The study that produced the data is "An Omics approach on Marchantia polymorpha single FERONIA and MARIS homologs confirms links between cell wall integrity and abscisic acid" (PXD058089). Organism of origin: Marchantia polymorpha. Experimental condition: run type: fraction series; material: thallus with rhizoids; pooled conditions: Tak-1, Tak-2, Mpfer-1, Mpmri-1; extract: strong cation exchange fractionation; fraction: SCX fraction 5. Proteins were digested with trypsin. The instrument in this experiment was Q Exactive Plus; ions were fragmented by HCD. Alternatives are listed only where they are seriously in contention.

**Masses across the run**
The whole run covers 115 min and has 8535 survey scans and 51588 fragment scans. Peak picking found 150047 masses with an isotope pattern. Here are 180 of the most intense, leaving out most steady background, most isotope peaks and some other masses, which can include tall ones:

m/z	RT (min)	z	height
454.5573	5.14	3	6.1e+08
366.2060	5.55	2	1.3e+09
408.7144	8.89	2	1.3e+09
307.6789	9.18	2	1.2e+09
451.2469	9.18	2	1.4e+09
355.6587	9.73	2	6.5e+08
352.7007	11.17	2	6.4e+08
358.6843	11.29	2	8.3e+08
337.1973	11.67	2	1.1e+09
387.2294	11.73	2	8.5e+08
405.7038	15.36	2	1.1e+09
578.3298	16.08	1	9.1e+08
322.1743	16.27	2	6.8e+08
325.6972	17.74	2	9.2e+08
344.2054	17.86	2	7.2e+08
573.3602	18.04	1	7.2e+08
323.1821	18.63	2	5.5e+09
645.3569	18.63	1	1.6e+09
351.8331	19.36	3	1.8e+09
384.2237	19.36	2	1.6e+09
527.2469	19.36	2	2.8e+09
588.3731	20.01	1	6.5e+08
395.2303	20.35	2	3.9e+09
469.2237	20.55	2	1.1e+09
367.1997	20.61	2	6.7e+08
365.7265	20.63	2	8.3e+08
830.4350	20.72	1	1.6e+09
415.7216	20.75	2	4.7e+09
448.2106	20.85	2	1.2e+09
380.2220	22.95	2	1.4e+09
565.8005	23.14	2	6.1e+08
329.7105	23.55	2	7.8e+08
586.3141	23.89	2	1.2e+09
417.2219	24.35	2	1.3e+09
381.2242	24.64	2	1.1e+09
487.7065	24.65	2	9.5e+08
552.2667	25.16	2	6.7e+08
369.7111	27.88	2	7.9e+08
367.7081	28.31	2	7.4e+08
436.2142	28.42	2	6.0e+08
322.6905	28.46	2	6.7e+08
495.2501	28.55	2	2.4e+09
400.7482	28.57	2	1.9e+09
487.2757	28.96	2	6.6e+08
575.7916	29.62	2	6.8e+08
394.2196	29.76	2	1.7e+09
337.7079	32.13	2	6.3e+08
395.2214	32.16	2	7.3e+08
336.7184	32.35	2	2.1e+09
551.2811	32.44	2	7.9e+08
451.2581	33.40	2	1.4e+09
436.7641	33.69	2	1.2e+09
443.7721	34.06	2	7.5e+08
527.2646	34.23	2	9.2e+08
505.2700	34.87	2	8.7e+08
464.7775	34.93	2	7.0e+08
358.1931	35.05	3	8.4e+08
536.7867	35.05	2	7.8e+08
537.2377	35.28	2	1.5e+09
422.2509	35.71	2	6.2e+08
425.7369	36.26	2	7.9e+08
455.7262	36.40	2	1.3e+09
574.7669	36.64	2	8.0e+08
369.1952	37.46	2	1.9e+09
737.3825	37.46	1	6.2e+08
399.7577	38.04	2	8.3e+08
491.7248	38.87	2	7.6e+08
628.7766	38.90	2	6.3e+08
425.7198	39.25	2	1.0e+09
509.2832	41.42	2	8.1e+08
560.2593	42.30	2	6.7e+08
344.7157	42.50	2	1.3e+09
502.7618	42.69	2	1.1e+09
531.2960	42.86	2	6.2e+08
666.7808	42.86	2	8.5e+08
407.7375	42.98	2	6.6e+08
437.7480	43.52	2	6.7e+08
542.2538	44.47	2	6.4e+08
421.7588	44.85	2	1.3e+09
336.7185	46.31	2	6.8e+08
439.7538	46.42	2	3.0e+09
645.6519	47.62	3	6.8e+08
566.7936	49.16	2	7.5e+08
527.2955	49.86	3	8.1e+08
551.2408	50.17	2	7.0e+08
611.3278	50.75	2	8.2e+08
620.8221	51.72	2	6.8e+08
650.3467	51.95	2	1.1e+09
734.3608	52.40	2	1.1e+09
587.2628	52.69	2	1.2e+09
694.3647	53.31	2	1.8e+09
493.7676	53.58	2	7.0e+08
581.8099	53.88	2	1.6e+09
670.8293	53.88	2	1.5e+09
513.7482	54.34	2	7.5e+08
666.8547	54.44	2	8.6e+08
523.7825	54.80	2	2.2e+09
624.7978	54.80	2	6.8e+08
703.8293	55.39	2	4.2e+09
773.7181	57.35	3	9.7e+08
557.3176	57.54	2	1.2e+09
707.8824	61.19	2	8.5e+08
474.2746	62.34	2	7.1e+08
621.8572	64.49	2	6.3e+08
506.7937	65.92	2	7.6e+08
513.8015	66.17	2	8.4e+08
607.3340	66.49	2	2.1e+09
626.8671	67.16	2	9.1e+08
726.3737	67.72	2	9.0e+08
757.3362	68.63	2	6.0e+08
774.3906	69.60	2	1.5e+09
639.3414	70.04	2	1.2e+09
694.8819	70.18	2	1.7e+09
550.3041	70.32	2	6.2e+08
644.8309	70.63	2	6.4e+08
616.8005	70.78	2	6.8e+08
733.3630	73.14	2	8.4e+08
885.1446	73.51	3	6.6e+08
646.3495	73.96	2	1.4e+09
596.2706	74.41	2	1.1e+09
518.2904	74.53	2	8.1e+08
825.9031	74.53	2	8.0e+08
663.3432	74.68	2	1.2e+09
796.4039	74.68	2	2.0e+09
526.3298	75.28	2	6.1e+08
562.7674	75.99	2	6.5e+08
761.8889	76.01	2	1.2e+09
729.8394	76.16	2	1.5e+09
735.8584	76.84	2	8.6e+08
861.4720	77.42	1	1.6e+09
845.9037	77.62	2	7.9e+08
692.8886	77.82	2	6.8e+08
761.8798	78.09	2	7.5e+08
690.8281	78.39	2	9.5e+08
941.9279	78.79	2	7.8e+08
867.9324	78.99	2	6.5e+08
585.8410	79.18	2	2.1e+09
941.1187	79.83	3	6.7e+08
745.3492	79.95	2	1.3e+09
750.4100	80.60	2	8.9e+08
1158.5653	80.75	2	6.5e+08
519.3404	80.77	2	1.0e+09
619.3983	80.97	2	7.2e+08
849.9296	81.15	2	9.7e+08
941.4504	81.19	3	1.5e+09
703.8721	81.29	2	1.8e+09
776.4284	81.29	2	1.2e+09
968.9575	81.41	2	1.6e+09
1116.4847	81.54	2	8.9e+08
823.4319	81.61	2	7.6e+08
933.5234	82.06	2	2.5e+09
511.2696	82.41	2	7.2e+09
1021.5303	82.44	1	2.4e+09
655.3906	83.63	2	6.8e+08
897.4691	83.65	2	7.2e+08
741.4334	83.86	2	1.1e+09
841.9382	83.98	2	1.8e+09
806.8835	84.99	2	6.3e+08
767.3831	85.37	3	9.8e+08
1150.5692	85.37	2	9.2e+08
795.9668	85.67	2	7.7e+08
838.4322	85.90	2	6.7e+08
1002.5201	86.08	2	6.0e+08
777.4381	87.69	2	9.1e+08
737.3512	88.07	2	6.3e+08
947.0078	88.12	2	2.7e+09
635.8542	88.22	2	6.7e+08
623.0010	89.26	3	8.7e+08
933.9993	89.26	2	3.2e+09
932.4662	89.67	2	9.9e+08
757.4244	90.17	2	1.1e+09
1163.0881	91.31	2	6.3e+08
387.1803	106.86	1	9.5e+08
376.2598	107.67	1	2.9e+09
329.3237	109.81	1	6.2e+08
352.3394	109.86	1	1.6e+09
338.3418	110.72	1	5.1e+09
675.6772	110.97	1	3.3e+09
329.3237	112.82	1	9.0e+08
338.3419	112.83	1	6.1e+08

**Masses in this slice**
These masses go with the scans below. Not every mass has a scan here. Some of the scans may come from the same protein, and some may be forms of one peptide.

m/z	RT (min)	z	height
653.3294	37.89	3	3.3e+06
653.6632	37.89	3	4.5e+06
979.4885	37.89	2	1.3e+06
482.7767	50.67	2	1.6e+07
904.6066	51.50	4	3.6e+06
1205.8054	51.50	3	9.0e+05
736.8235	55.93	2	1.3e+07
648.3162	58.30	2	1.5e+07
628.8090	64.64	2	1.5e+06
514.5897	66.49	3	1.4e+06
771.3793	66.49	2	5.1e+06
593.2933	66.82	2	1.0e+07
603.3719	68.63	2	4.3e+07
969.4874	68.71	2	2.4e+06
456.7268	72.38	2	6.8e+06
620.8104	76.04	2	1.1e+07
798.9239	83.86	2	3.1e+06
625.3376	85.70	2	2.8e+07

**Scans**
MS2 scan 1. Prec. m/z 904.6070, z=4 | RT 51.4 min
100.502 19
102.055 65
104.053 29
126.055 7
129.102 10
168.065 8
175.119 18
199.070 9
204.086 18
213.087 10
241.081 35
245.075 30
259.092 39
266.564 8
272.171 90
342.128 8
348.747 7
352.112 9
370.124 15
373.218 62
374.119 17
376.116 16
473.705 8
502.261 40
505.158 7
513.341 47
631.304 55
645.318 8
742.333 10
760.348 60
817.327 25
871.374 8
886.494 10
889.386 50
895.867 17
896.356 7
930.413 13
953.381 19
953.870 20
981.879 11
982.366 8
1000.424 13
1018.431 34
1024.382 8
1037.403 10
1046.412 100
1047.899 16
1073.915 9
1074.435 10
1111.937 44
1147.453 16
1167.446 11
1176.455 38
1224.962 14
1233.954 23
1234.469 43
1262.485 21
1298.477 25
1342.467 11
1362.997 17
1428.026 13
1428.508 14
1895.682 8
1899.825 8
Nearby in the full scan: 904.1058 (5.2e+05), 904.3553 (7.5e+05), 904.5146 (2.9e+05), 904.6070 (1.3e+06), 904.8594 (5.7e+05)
Assignments: 175.119 = y1, 272.171 = y2, 373.218 = y3, 502.261 = y4, 631.304 = y5, 760.348 = y6, 889.386 = y7, 1018.431 = y8, 1147.453 = y9, 1262.485 = y10, 1234.469 = y20^2, 817.327 = b8, 930.413 = b9, 895.867 = b16^2, 953.381 = b17^2, 981.879 = b18^2, 1046.412 = b19^2, 1111.937 = b20^2, 1176.455 = b21^2, 1233.954 = b22^2, 1298.477 = b23^2, 1362.997 = b24^2, 742.333 = y6-18, 871.374 = y7-18, 1000.424 = b10-17, 1037.403 = b19-18^2, 1167.446 = b21-18^2, 1224.962 = b22-18^2, 241.081 = int EE-18, 245.075 = int ED, 259.092 = int EE, 374.119 = int EDE, 376.116 = int MED, 505.158 = int EMED, 102.055 = imm(E), 104.053 = imm(M)
Match: KEQGGSDDISEDEDREDGEMEDEEEEEETPR selected as M+2 (0.99)
Source protein: Ribosome-binding factor A (Mp_1g03290, A0AAF6AL15)

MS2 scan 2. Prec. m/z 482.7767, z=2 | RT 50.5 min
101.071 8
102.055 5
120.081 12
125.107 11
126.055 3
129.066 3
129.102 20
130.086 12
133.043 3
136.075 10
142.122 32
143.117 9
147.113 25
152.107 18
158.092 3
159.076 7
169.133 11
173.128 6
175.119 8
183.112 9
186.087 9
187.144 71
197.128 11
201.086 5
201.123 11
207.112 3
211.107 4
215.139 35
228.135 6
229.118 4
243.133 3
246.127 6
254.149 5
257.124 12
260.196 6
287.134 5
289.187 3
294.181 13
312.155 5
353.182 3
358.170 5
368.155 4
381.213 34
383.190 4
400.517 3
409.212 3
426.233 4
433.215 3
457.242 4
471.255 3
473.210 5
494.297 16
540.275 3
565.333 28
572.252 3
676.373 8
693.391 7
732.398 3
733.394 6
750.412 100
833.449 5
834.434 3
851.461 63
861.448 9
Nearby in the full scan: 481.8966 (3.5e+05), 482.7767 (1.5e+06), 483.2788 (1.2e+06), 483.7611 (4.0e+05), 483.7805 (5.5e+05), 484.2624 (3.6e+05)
Assignments: 147.113 = y1, 294.181 = y2, 381.213 = y3, 494.297 = y4, 565.333 = y5, 693.391 = y6, 750.412 = y7, 851.461 = y8, 426.233 = y8^2, 215.139 = b2, 471.255 = b5, 129.102 = y1-18, 130.086 = y1-17, 732.398 = y7-18, 733.394 = y7-17, 833.449 = y8-18, 834.434 = y8-17, 197.128 = b2-18, 254.149 = b3-18, 383.190 = b4-17, 187.144 = a2, 158.092 = int GQ-28, 159.076 = int TG, 173.128 = int LS-28, 183.112 = int LS-18, 186.087 = int GQ, 201.123 = int LS, 257.124 = int GQA, 287.134 = int TGQ, 358.170 = int TGQA, 101.071 = imm(Q), 120.081 = imm(F)
Match: LTGQALSFK (0.99)
Source protein: Expansin (AXG93_3242s1400, A0A176WGZ2)

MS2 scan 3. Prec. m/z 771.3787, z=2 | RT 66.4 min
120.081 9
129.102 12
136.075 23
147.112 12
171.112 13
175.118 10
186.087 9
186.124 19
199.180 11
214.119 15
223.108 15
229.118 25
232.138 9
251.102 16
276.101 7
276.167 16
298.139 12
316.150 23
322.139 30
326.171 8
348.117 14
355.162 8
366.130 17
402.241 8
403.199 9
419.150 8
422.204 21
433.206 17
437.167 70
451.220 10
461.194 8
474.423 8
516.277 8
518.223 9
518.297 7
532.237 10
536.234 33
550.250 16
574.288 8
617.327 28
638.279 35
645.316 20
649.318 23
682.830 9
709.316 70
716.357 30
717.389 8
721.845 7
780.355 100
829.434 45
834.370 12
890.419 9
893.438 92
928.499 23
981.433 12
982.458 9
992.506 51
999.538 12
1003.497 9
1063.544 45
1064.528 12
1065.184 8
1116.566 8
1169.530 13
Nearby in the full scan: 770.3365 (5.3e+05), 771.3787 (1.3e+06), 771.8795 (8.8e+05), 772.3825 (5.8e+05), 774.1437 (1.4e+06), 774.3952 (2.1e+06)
Assignments: 147.112 = y1, 422.204 = y3, 638.279 = y5, 709.316 = y6, 780.355 = y7, 893.438 = y8, 992.506 = y9, 1063.544 = y10, 229.118 = b2, 316.150 = b3, 550.250 = b5, 649.318 = b6, 129.102 = y1-18, 645.316 = y6-64, 716.357 = y7-64, 829.434 = y8-64, 298.139 = b3-18, 532.237 = b5-18, 171.112 = int AV, 223.108 = int SY-28, 251.102 = int SY, 276.101 = int M[Oxidation]Q, 322.139 = int SYA, 348.117 = int DSY-18, 366.130 = int DSY, 437.167 = int DSYA, 136.075 = imm(Y)
Match: IDSYAVLAASEM[Oxidation]QK (0.99)
Source protein: Carboxypeptidase (AXG93_4875s1090, A0A176WML6)

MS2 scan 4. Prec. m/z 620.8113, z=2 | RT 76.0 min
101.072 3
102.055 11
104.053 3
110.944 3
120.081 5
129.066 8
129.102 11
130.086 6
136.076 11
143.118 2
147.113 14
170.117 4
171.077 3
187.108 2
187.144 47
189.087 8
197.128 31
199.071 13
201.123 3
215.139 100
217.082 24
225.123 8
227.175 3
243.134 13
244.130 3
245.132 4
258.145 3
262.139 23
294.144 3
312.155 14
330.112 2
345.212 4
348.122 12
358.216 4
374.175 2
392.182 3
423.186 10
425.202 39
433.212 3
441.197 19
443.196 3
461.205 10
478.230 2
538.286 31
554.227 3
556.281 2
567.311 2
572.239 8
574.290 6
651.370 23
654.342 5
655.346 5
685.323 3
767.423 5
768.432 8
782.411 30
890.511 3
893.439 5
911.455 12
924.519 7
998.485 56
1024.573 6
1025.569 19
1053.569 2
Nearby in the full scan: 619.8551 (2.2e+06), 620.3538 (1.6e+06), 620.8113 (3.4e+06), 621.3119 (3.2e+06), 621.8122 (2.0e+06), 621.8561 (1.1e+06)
Assignments: 147.113 = y1, 262.139 = y2, 425.202 = y3, 538.286 = y4, 651.370 = y5, 782.411 = y6, 911.455 = y7, 998.485 = y8, 243.134 = b2, 129.102 = y1-18, 130.086 = y1-17, 244.130 = y2-18, 893.439 = y7-18, 225.123 = b2-18, 312.155 = b3-18, 441.197 = b4-18, 572.239 = b5-18, 685.323 = b6-18, 102.055 = a1, 215.139 = a2, 189.087 = int SE-28, 199.071 = int SE-18, 201.123 = int IS, 217.082 = int SE, 227.175 = int LL, 245.132 = int ML, 330.112 = int SEM-18, 348.122 = int SEM, 358.216 = int MLL, 374.175 = int EML, 392.182 = int LYD, 461.205 = int ISEM, 104.053 = imm(M), 136.076 = imm(Y)
Match: EISEMLLYDK (0.99)
Source protein: Ribosome-binding factor A (Mp_1g03290, A0AAF6AL15)

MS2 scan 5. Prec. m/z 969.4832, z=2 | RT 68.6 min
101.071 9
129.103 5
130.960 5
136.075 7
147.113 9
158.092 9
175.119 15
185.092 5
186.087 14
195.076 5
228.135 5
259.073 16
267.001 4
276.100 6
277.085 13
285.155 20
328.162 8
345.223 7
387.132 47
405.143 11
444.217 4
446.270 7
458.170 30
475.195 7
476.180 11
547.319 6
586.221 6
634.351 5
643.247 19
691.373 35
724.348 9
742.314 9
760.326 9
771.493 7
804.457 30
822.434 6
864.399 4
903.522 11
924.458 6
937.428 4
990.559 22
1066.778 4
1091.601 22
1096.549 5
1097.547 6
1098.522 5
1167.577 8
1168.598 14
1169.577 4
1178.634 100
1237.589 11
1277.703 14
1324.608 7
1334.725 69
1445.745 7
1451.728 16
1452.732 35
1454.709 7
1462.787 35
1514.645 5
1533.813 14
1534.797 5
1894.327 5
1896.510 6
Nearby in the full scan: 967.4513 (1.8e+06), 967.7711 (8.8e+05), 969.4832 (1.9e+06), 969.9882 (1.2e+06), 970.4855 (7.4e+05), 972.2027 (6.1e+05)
Assignments: 175.119 = y1, 345.223 = y3, 446.270 = y4, 547.319 = y5, 634.351 = y6, 691.373 = y7, 804.457 = y8, 903.522 = y9, 990.559 = y10, 1091.601 = y11, 1178.634 = y12, 1277.703 = y13, 1334.725 = y14, 1462.787 = y15, 1533.813 = y16, 277.085 = b2, 405.143 = b3, 476.180 = b4, 760.326 = b7, 158.092 = y1-17, 1445.745 = y15-17, 822.434 = y17-18^2, 259.073 = b2-18, 387.132 = b3-18, 458.170 = b4-18, 586.221 = b5-18, 643.247 = b6-18, 742.314 = b7-18, 186.087 = int QG, 276.100 = int M[Oxidation]Q, 285.155 = int QGV, 328.162 = int QAQ, 475.195 = int M[Oxidation]QAQ, 101.071 = imm(Q)
Match: EM[Oxidation]QAQGVSTSVLGSTTGIR (0.99)
Source protein: ADP-ribosylation factor (MARPO_0013s0061, A0A2R6XI93)

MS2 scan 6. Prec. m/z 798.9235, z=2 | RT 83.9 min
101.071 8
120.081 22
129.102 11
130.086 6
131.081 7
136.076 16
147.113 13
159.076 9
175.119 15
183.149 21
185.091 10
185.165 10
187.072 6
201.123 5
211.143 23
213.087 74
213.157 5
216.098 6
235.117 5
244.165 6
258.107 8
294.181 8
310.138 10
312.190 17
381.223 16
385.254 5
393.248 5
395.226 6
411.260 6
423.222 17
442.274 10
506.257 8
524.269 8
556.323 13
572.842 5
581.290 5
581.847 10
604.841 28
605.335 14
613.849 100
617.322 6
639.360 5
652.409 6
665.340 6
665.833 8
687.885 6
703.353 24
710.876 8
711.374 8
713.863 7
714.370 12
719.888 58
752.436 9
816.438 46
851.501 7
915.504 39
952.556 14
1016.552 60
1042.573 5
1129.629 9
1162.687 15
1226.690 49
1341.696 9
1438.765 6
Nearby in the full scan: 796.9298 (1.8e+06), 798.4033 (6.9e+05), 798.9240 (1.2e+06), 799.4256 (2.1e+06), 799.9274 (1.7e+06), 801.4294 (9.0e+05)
Assignments: 175.119 = y1, 385.254 = y3, 442.274 = y4, 556.323 = y5, 703.353 = y6, 816.438 = y7, 915.504 = y8, 1016.552 = y9, 1129.629 = y10, 1226.690 = y11, 613.849 = y11^2, 1438.765 = y13, 719.888 = y13^2, 159.076 = b2, 581.290 = b6, 752.436 = y7-64, 851.501 = y8-64, 952.556 = y9-64, 1162.687 = y11-64, 581.847 = y11-64^2, 604.841 = y11-18^2, 605.335 = y11-17^2, 687.885 = y13-64^2, 710.876 = y13-18^2, 711.374 = y13-17^2, 131.081 = a2, 183.149 = int PL-28, 185.091 = int PD-28, 185.165 = int VI-28, 201.123 = int TV, 211.143 = int PL, 213.087 = int PD, 213.157 = int VI, 294.181 = int PLT-18, 310.138 = int PDP, 312.190 = int PLT, 411.260 = int PLTV, 423.222 = int PDPL, 524.269 = int PDPLT
Match: SAPDPLTVIM[Oxidation]NGPIR (0.99)
Source protein: Carboxypeptidase (AXG93_4875s1090, A0A176WML6)

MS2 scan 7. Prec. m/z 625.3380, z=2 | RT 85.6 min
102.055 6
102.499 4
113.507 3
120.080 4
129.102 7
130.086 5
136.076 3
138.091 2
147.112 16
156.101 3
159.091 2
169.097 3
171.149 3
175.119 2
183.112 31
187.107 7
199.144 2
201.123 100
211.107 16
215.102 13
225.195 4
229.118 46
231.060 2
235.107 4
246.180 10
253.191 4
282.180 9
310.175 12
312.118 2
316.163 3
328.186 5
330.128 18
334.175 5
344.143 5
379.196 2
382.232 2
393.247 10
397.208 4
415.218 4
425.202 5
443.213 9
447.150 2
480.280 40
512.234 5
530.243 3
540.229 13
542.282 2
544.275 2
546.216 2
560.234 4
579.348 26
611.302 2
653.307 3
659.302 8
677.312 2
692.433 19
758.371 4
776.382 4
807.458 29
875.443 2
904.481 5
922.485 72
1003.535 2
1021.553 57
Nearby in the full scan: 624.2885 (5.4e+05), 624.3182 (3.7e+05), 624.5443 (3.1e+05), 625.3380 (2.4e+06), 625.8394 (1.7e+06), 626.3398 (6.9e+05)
Assignments: 147.112 = y1, 246.180 = y2, 393.247 = y3, 480.280 = y4, 579.348 = y5, 692.433 = y6, 807.458 = y7, 922.485 = y8, 1021.553 = y9, 229.118 = b2, 328.186 = b3, 443.213 = b4, 129.102 = y1-18, 130.086 = y1-17, 904.481 = y8-18, 1003.535 = y9-18, 211.107 = b2-18, 310.175 = b3-18, 425.202 = b4-18, 540.229 = b5-18, 653.307 = b6-18, 102.055 = a1, 201.123 = a2, 415.218 = a4, 169.097 = int VS-18, 171.149 = int VV-28, 187.107 = int VS, 199.144 = int VV, 215.102 = int VD, 231.060 = int DD, 235.107 = int SF, 316.163 = int VSF-18, 330.128 = int VDD, 334.175 = int VSF, 344.143 = int DDL, 120.080 = imm(F)
Match: EVVDDLVSFVK (0.99)
Source protein: Carboxypeptidase (AXG93_4875s1090, A0A176WML6)

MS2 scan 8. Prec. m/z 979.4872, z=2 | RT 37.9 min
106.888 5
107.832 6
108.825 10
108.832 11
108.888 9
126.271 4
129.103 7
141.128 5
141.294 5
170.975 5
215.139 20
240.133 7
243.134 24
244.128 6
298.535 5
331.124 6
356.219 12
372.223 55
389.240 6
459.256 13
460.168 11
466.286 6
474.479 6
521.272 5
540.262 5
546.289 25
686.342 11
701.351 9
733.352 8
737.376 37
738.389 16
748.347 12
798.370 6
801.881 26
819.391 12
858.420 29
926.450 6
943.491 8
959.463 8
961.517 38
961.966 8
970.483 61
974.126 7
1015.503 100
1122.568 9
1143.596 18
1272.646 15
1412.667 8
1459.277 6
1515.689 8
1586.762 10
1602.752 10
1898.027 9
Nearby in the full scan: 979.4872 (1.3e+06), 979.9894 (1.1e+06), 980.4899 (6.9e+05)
Assignments: 372.223 = y4, 459.256 = y5, 546.289 = y6, 748.347 = y8, 819.391 = y9, 1015.503 = y11, 1143.596 = y12, 1272.646 = y13, 701.351 = y14^2, 1602.752 = y16, 801.881 = y16^2, 858.420 = y17^2, 243.134 = b2, 356.219 = b3, 686.342 = b6, 943.491 = b8, 1412.667 = b13, 1586.762 = b15, 129.103 = y1-18, 540.262 = b5-17, 926.450 = b8-17, 1122.568 = b10-17, 215.139 = a2, 970.483 = p-18^2, 331.124 = int SNE, 460.168 = int SNEE
Match: EIISNEEKPVASDSSPGAK (0.99)
Source protein: Uncharacterized protein (AXG93_2601s1030, A0A176VWM2)

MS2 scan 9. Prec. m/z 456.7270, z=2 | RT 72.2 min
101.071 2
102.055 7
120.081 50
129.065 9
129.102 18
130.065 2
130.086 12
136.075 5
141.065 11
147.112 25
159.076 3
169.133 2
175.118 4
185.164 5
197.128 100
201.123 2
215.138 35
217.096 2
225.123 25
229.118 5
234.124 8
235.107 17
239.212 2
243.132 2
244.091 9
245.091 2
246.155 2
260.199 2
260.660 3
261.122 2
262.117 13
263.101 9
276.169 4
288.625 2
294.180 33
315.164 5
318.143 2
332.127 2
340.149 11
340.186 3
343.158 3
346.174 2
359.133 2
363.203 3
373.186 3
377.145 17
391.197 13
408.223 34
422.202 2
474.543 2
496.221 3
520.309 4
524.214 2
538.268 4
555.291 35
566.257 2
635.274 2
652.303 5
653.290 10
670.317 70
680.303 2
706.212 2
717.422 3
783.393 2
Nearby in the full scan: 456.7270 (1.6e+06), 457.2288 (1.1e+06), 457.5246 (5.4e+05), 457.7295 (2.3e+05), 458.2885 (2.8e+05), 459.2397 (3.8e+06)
Assignments: 147.112 = y1, 294.180 = y2, 408.223 = y3, 555.291 = y4, 670.317 = y5, 243.132 = b2, 129.102 = y1-18, 130.086 = y1-17, 276.169 = y2-18, 391.197 = y3-17, 538.268 = y4-17, 652.303 = y5-18, 653.290 = y5-17, 225.123 = b2-18, 340.149 = b3-18, 102.055 = a1, 215.138 = a2, 201.123 = int LD-28, 229.118 = int LD, 234.124 = int FN-28, 235.107 = int DF-28, 262.117 = int FN, 263.101 = int DF, 377.145 = int DFN, 524.214 = int DFNF, 120.081 = imm(F)
Match: ELDFNFK (0.99)
Source protein: Carboxypeptidase (AXG93_4875s1090, A0A176WML6)

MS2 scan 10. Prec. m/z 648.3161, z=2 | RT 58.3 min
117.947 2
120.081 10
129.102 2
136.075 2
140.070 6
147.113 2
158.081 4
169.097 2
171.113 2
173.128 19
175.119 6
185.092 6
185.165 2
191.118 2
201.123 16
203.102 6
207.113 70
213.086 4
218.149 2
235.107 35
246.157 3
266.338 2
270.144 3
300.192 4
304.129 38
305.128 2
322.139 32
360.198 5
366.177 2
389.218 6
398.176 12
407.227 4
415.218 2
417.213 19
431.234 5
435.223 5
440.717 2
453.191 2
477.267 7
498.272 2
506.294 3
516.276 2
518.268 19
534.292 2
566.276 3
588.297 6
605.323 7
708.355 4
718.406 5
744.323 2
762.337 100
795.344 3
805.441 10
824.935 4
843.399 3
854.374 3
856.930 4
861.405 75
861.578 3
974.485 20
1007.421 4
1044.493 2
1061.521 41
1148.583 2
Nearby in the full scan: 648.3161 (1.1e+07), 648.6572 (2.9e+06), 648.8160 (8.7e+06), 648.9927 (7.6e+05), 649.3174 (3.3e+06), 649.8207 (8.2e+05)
Assignments: 175.119 = y1, 246.157 = y2, 360.198 = y3, 431.234 = y4, 518.268 = y5, 762.337 = y7, 861.405 = y8, 974.485 = y9, 1061.521 = y10, 235.107 = b2, 322.139 = b3, 435.223 = b4, 534.292 = b5, 744.323 = y7-18, 843.399 = y8-18, 1044.493 = y10-17, 304.129 = b3-18, 417.213 = b4-18, 516.276 = b5-18, 207.113 = a2, 407.227 = a4, 506.294 = a5, 173.128 = int SL-28, 201.123 = int SL, 300.192 = int SLV, 415.218 = int SLVD, 120.081 = imm(F)
Match: SFSLVDESANAR (0.99)
Source protein: Carboxypeptidase (AXG93_4875s1090, A0A176WML6)

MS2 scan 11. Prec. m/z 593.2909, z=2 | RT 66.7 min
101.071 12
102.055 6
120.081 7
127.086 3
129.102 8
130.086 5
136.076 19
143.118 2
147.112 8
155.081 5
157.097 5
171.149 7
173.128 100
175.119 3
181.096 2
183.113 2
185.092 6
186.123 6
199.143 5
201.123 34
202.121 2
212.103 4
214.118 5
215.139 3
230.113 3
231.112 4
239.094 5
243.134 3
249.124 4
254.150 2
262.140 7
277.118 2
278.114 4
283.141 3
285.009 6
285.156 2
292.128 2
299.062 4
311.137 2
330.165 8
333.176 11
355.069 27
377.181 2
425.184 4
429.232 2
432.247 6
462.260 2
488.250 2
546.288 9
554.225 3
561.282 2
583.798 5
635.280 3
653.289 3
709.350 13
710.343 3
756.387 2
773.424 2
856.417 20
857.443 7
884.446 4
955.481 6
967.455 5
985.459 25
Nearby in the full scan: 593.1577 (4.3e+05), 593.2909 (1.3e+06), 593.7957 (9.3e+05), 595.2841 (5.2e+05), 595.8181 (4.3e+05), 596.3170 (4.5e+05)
Assignments: 147.112 = y1, 262.140 = y2, 333.176 = y3, 432.247 = y4, 546.288 = y5, 709.350 = y6, 856.417 = y7, 985.459 = y8, 201.123 = b2, 330.165 = b3, 129.102 = y1-18, 130.086 = y1-17, 967.455 = y8-18, 183.113 = b2-18, 173.128 = a2, 186.123 = int NV-28, 214.118 = int NV, 215.139 = int LE-28, 243.134 = int LE, 249.124 = int EF-28, 277.118 = int EF, 278.114 = int YN, 283.141 = int FY-28, 285.156 = int NVA, 311.137 = int FY, 377.181 = int YNV, 425.184 = int FYN, 554.225 = int EFYN, 102.055 = imm(E), 120.081 = imm(F), 136.076 = imm(Y)
Match: SLEFYNVADK (0.99)
Source protein: Expansin (AXG93_3242s1400, A0A176WGZ2)

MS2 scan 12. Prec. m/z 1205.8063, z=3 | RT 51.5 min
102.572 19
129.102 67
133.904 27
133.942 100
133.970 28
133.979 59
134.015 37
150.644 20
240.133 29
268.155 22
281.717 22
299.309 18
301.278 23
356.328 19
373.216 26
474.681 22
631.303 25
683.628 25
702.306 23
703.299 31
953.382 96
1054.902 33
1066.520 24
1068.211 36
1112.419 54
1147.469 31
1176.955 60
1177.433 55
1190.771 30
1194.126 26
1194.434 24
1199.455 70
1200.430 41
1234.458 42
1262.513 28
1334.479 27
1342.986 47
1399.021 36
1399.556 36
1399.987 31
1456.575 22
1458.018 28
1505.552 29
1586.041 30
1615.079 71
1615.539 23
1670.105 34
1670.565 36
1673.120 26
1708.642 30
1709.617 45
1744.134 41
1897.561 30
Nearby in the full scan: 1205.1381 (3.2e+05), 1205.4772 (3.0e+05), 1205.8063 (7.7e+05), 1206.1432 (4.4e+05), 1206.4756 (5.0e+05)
Assignments: 373.216 = y3, 631.303 = y5, 1147.469 = y9, 1262.513 = y10, 1708.642 = y14, 1054.902 = y17^2, 1112.419 = y18^2, 1176.955 = y19^2, 1234.458 = y20^2, 1399.021 = y23^2, 1456.575 = y24^2, 702.306 = b7, 953.382 = b17^2, 1505.552 = y12-17, 1670.105 = y29-17^2, 240.133 = b2-18, 1199.455 = p-17^3
Match: KEQGGSDDISEDEDREDGEMEDEEEEEETPR selected as M+2 (0.90)
Source protein: Ribosome-binding factor A (Mp_1g03290, A0AAF6AL15)

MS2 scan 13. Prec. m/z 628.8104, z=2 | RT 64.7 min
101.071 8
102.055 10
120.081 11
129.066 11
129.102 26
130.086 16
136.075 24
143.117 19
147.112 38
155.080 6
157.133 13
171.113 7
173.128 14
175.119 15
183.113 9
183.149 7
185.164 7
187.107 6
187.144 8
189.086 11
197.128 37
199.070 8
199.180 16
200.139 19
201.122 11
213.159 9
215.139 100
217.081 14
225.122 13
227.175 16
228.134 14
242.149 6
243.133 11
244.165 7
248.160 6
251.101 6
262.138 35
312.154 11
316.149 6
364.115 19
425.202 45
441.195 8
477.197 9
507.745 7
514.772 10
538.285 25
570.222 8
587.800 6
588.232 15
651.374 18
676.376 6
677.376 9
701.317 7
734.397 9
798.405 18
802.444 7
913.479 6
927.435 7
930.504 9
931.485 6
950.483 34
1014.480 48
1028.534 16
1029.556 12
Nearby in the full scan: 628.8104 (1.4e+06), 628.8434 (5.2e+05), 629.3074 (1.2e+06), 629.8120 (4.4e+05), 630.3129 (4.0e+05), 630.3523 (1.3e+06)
Against scan 4, this peptide measures about 16.00 Da heavier. The peaks in common include that scan's b2, y1, y2, y3, y4 and y5. Shifted by that mass: that scan's y6 to 798.405, y8 to 1014.480.
Assignments: 147.112 = y1, 262.138 = y2, 425.202 = y3, 538.285 = y4, 651.374 = y5, 798.405 = y6, 1014.480 = y8, 507.745 = y8^2, 243.133 = b2, 129.102 = y1-18, 130.086 = y1-17, 950.483 = y8-64, 225.122 = b2-18, 312.154 = b3-18, 441.195 = b4-18, 588.232 = b5-18, 701.317 = b6-18, 102.055 = a1, 215.139 = a2, 173.128 = int IS-28, 183.113 = int IS-18, 189.086 = int SE-28, 199.070 = int SE-18, 199.180 = int LL-28, 201.122 = int IS, 217.081 = int SE, 227.175 = int LL, 364.115 = int SEM[Oxidation], 477.197 = int ISEM[Oxidation], 136.075 = imm(Y)
Match: EISEM[Oxidation]LLYDK (0.99)
Source protein: Ribosome-binding factor A (Mp_1g03290, A0AAF6AL15)

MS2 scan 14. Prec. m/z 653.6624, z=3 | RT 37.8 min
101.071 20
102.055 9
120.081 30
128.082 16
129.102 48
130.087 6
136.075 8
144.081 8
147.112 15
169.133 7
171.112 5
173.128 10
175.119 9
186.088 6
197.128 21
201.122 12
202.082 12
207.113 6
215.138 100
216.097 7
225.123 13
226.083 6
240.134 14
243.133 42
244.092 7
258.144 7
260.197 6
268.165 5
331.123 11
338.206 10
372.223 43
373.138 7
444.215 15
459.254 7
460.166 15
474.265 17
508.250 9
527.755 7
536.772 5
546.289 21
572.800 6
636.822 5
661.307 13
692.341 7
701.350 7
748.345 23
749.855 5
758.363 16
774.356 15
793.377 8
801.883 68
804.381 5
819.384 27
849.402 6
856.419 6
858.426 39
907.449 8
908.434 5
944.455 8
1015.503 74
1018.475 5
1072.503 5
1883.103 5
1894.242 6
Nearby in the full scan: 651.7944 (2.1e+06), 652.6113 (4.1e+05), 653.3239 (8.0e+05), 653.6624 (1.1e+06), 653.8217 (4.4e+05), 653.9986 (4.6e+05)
Assignments: 147.112 = y1, 372.223 = y4, 459.254 = y5, 546.289 = y6, 661.307 = y7, 748.345 = y8, 819.384 = y9, 1015.503 = y11, 508.250 = y11^2, 636.822 = y13^2, 701.350 = y14^2, 758.363 = y15^2, 801.883 = y16^2, 858.426 = y17^2, 243.133 = b2, 129.102 = y1-18, 130.087 = y1-17, 201.122 = y2-17, 258.144 = y3-17, 692.341 = y14-18^2, 749.855 = y15-17^2, 793.377 = y16-17^2, 225.123 = b2-18, 338.206 = b3-18, 102.055 = a1, 215.138 = a2, 169.133 = int PV-28, 171.112 = int VA, 197.128 = int PV, 202.082 = int SN, 216.097 = int NE-28, 226.083 = int NE-18, 244.092 = int NE, 268.165 = int PVA, 331.123 = int SNE, 373.138 = int NEE, 460.166 = int SNEE
Match: EIISNEEKPVASDSSPGAK selected as M+1 (0.99)
Source protein: Uncharacterized protein (AXG93_2601s1030, A0A176VWM2)

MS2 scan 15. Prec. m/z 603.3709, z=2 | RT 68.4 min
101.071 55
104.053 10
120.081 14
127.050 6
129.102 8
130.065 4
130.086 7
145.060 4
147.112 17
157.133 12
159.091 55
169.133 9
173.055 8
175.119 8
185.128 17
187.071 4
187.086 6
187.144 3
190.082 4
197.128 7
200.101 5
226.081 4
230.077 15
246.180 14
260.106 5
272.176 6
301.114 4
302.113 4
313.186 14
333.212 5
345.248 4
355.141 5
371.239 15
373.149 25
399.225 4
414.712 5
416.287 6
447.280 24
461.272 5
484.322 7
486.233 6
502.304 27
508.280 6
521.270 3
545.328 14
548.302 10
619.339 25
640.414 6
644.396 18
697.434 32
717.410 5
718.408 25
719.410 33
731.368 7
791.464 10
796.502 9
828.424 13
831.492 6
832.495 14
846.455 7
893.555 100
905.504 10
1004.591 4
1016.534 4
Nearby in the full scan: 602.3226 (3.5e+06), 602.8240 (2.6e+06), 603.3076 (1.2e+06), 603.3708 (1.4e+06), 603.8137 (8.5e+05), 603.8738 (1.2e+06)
Assignments: 175.119 = y1, 371.239 = y3, 484.322 = y4, 640.414 = y6, 697.434 = y7, 796.502 = y8, 893.555 = y9, 447.280 = y9^2, 185.128 = b2, 313.186 = b3, 1004.591 = y10-17, 157.133 = a2, 101.071 = imm(Q)
Match: LAQPVGGVIPVR (0.99)
Source protein: Expansin (AXG93_3242s1400, A0A176WGZ2)
Likely also present: ADWLVASGASVK (2+), giving 147.112 = y1, 187.071 = b2, 246.180 = y2, 333.212 = y3, 373.149 = b3, 461.272 = y5, 486.233 = b4, 548.302 = y6, 619.339 = y7, 718.408 = y8, 831.492 = y9

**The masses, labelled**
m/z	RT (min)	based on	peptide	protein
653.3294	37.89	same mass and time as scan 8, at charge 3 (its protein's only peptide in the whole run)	EIISNEEKPVASDSSPGAK	Uncharacterized protein (A0A176VWM2) (rests on one peptide)
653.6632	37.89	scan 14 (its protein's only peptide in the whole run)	EIISNEEKPVASDSSPGAK selected as M+1	Uncharacterized protein (A0A176VWM2) (rests on one peptide)
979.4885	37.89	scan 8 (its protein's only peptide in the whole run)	EIISNEEKPVASDSSPGAK	Uncharacterized protein (A0A176VWM2) (rests on one peptide)
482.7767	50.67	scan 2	LTGQALSFK	Expansin (A0A176WGZ2)
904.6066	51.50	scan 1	KEQGGSDDISEDEDREDGEMEDEEEEEETPR selected as M+2	Ribosome-binding factor A (A0AAF6AL15)
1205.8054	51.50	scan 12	KEQGGSDDISEDEDREDGEMEDEEEEEETPR selected as M+2	Ribosome-binding factor A (A0AAF6AL15)
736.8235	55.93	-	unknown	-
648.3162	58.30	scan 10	SFSLVDESANAR	Carboxypeptidase (A0A176WML6)
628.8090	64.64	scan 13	EISEM[Oxidation]LLYDK	Ribosome-binding factor A (A0AAF6AL15)
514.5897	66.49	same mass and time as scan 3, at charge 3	IDSYAVLAASEM[Oxidation]QK	Carboxypeptidase (A0A176WML6)
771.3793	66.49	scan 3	IDSYAVLAASEM[Oxidation]QK	Carboxypeptidase (A0A176WML6)
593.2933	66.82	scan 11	SLEFYNVADK	Expansin (A0A176WGZ2)
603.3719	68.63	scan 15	LAQPVGGVIPVR	Expansin (A0A176WGZ2)
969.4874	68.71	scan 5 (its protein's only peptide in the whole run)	EM[Oxidation]QAQGVSTSVLGSTTGIR	ADP-ribosylation factor (A0A2R6XI93) (rests on one peptide)
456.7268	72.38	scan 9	ELDFNFK	Carboxypeptidase (A0A176WML6)
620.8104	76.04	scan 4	EISEMLLYDK	Ribosome-binding factor A (A0AAF6AL15)
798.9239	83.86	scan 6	SAPDPLTVIM[Oxidation]NGPIR	Carboxypeptidase (A0A176WML6)
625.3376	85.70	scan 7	EVVDDLVSFVK	Carboxypeptidase (A0A176WML6)

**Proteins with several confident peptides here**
- Scans 1, 4, 12 and 13: 2 peptides of Ribosome-binding factor A (Mp_1g03290, A0AAF6AL15). These scans cover residues 91-100 and 207-237 of its 262 residues.
- Scans 2, 11 and 15: 3 peptides of Expansin (AXG93_3242s1400, A0A176WGZ2). These scans cover residues 236-247, 312-320 and 328-337 of its 351 residues.
- Scans 3, 6, 7, 9 and 10: 5 peptides of Carboxypeptidase (AXG93_4875s1090, A0A176WML6). These scans cover residues 170-180, 219-225, 249-274 and 329-343 of its 501 residues.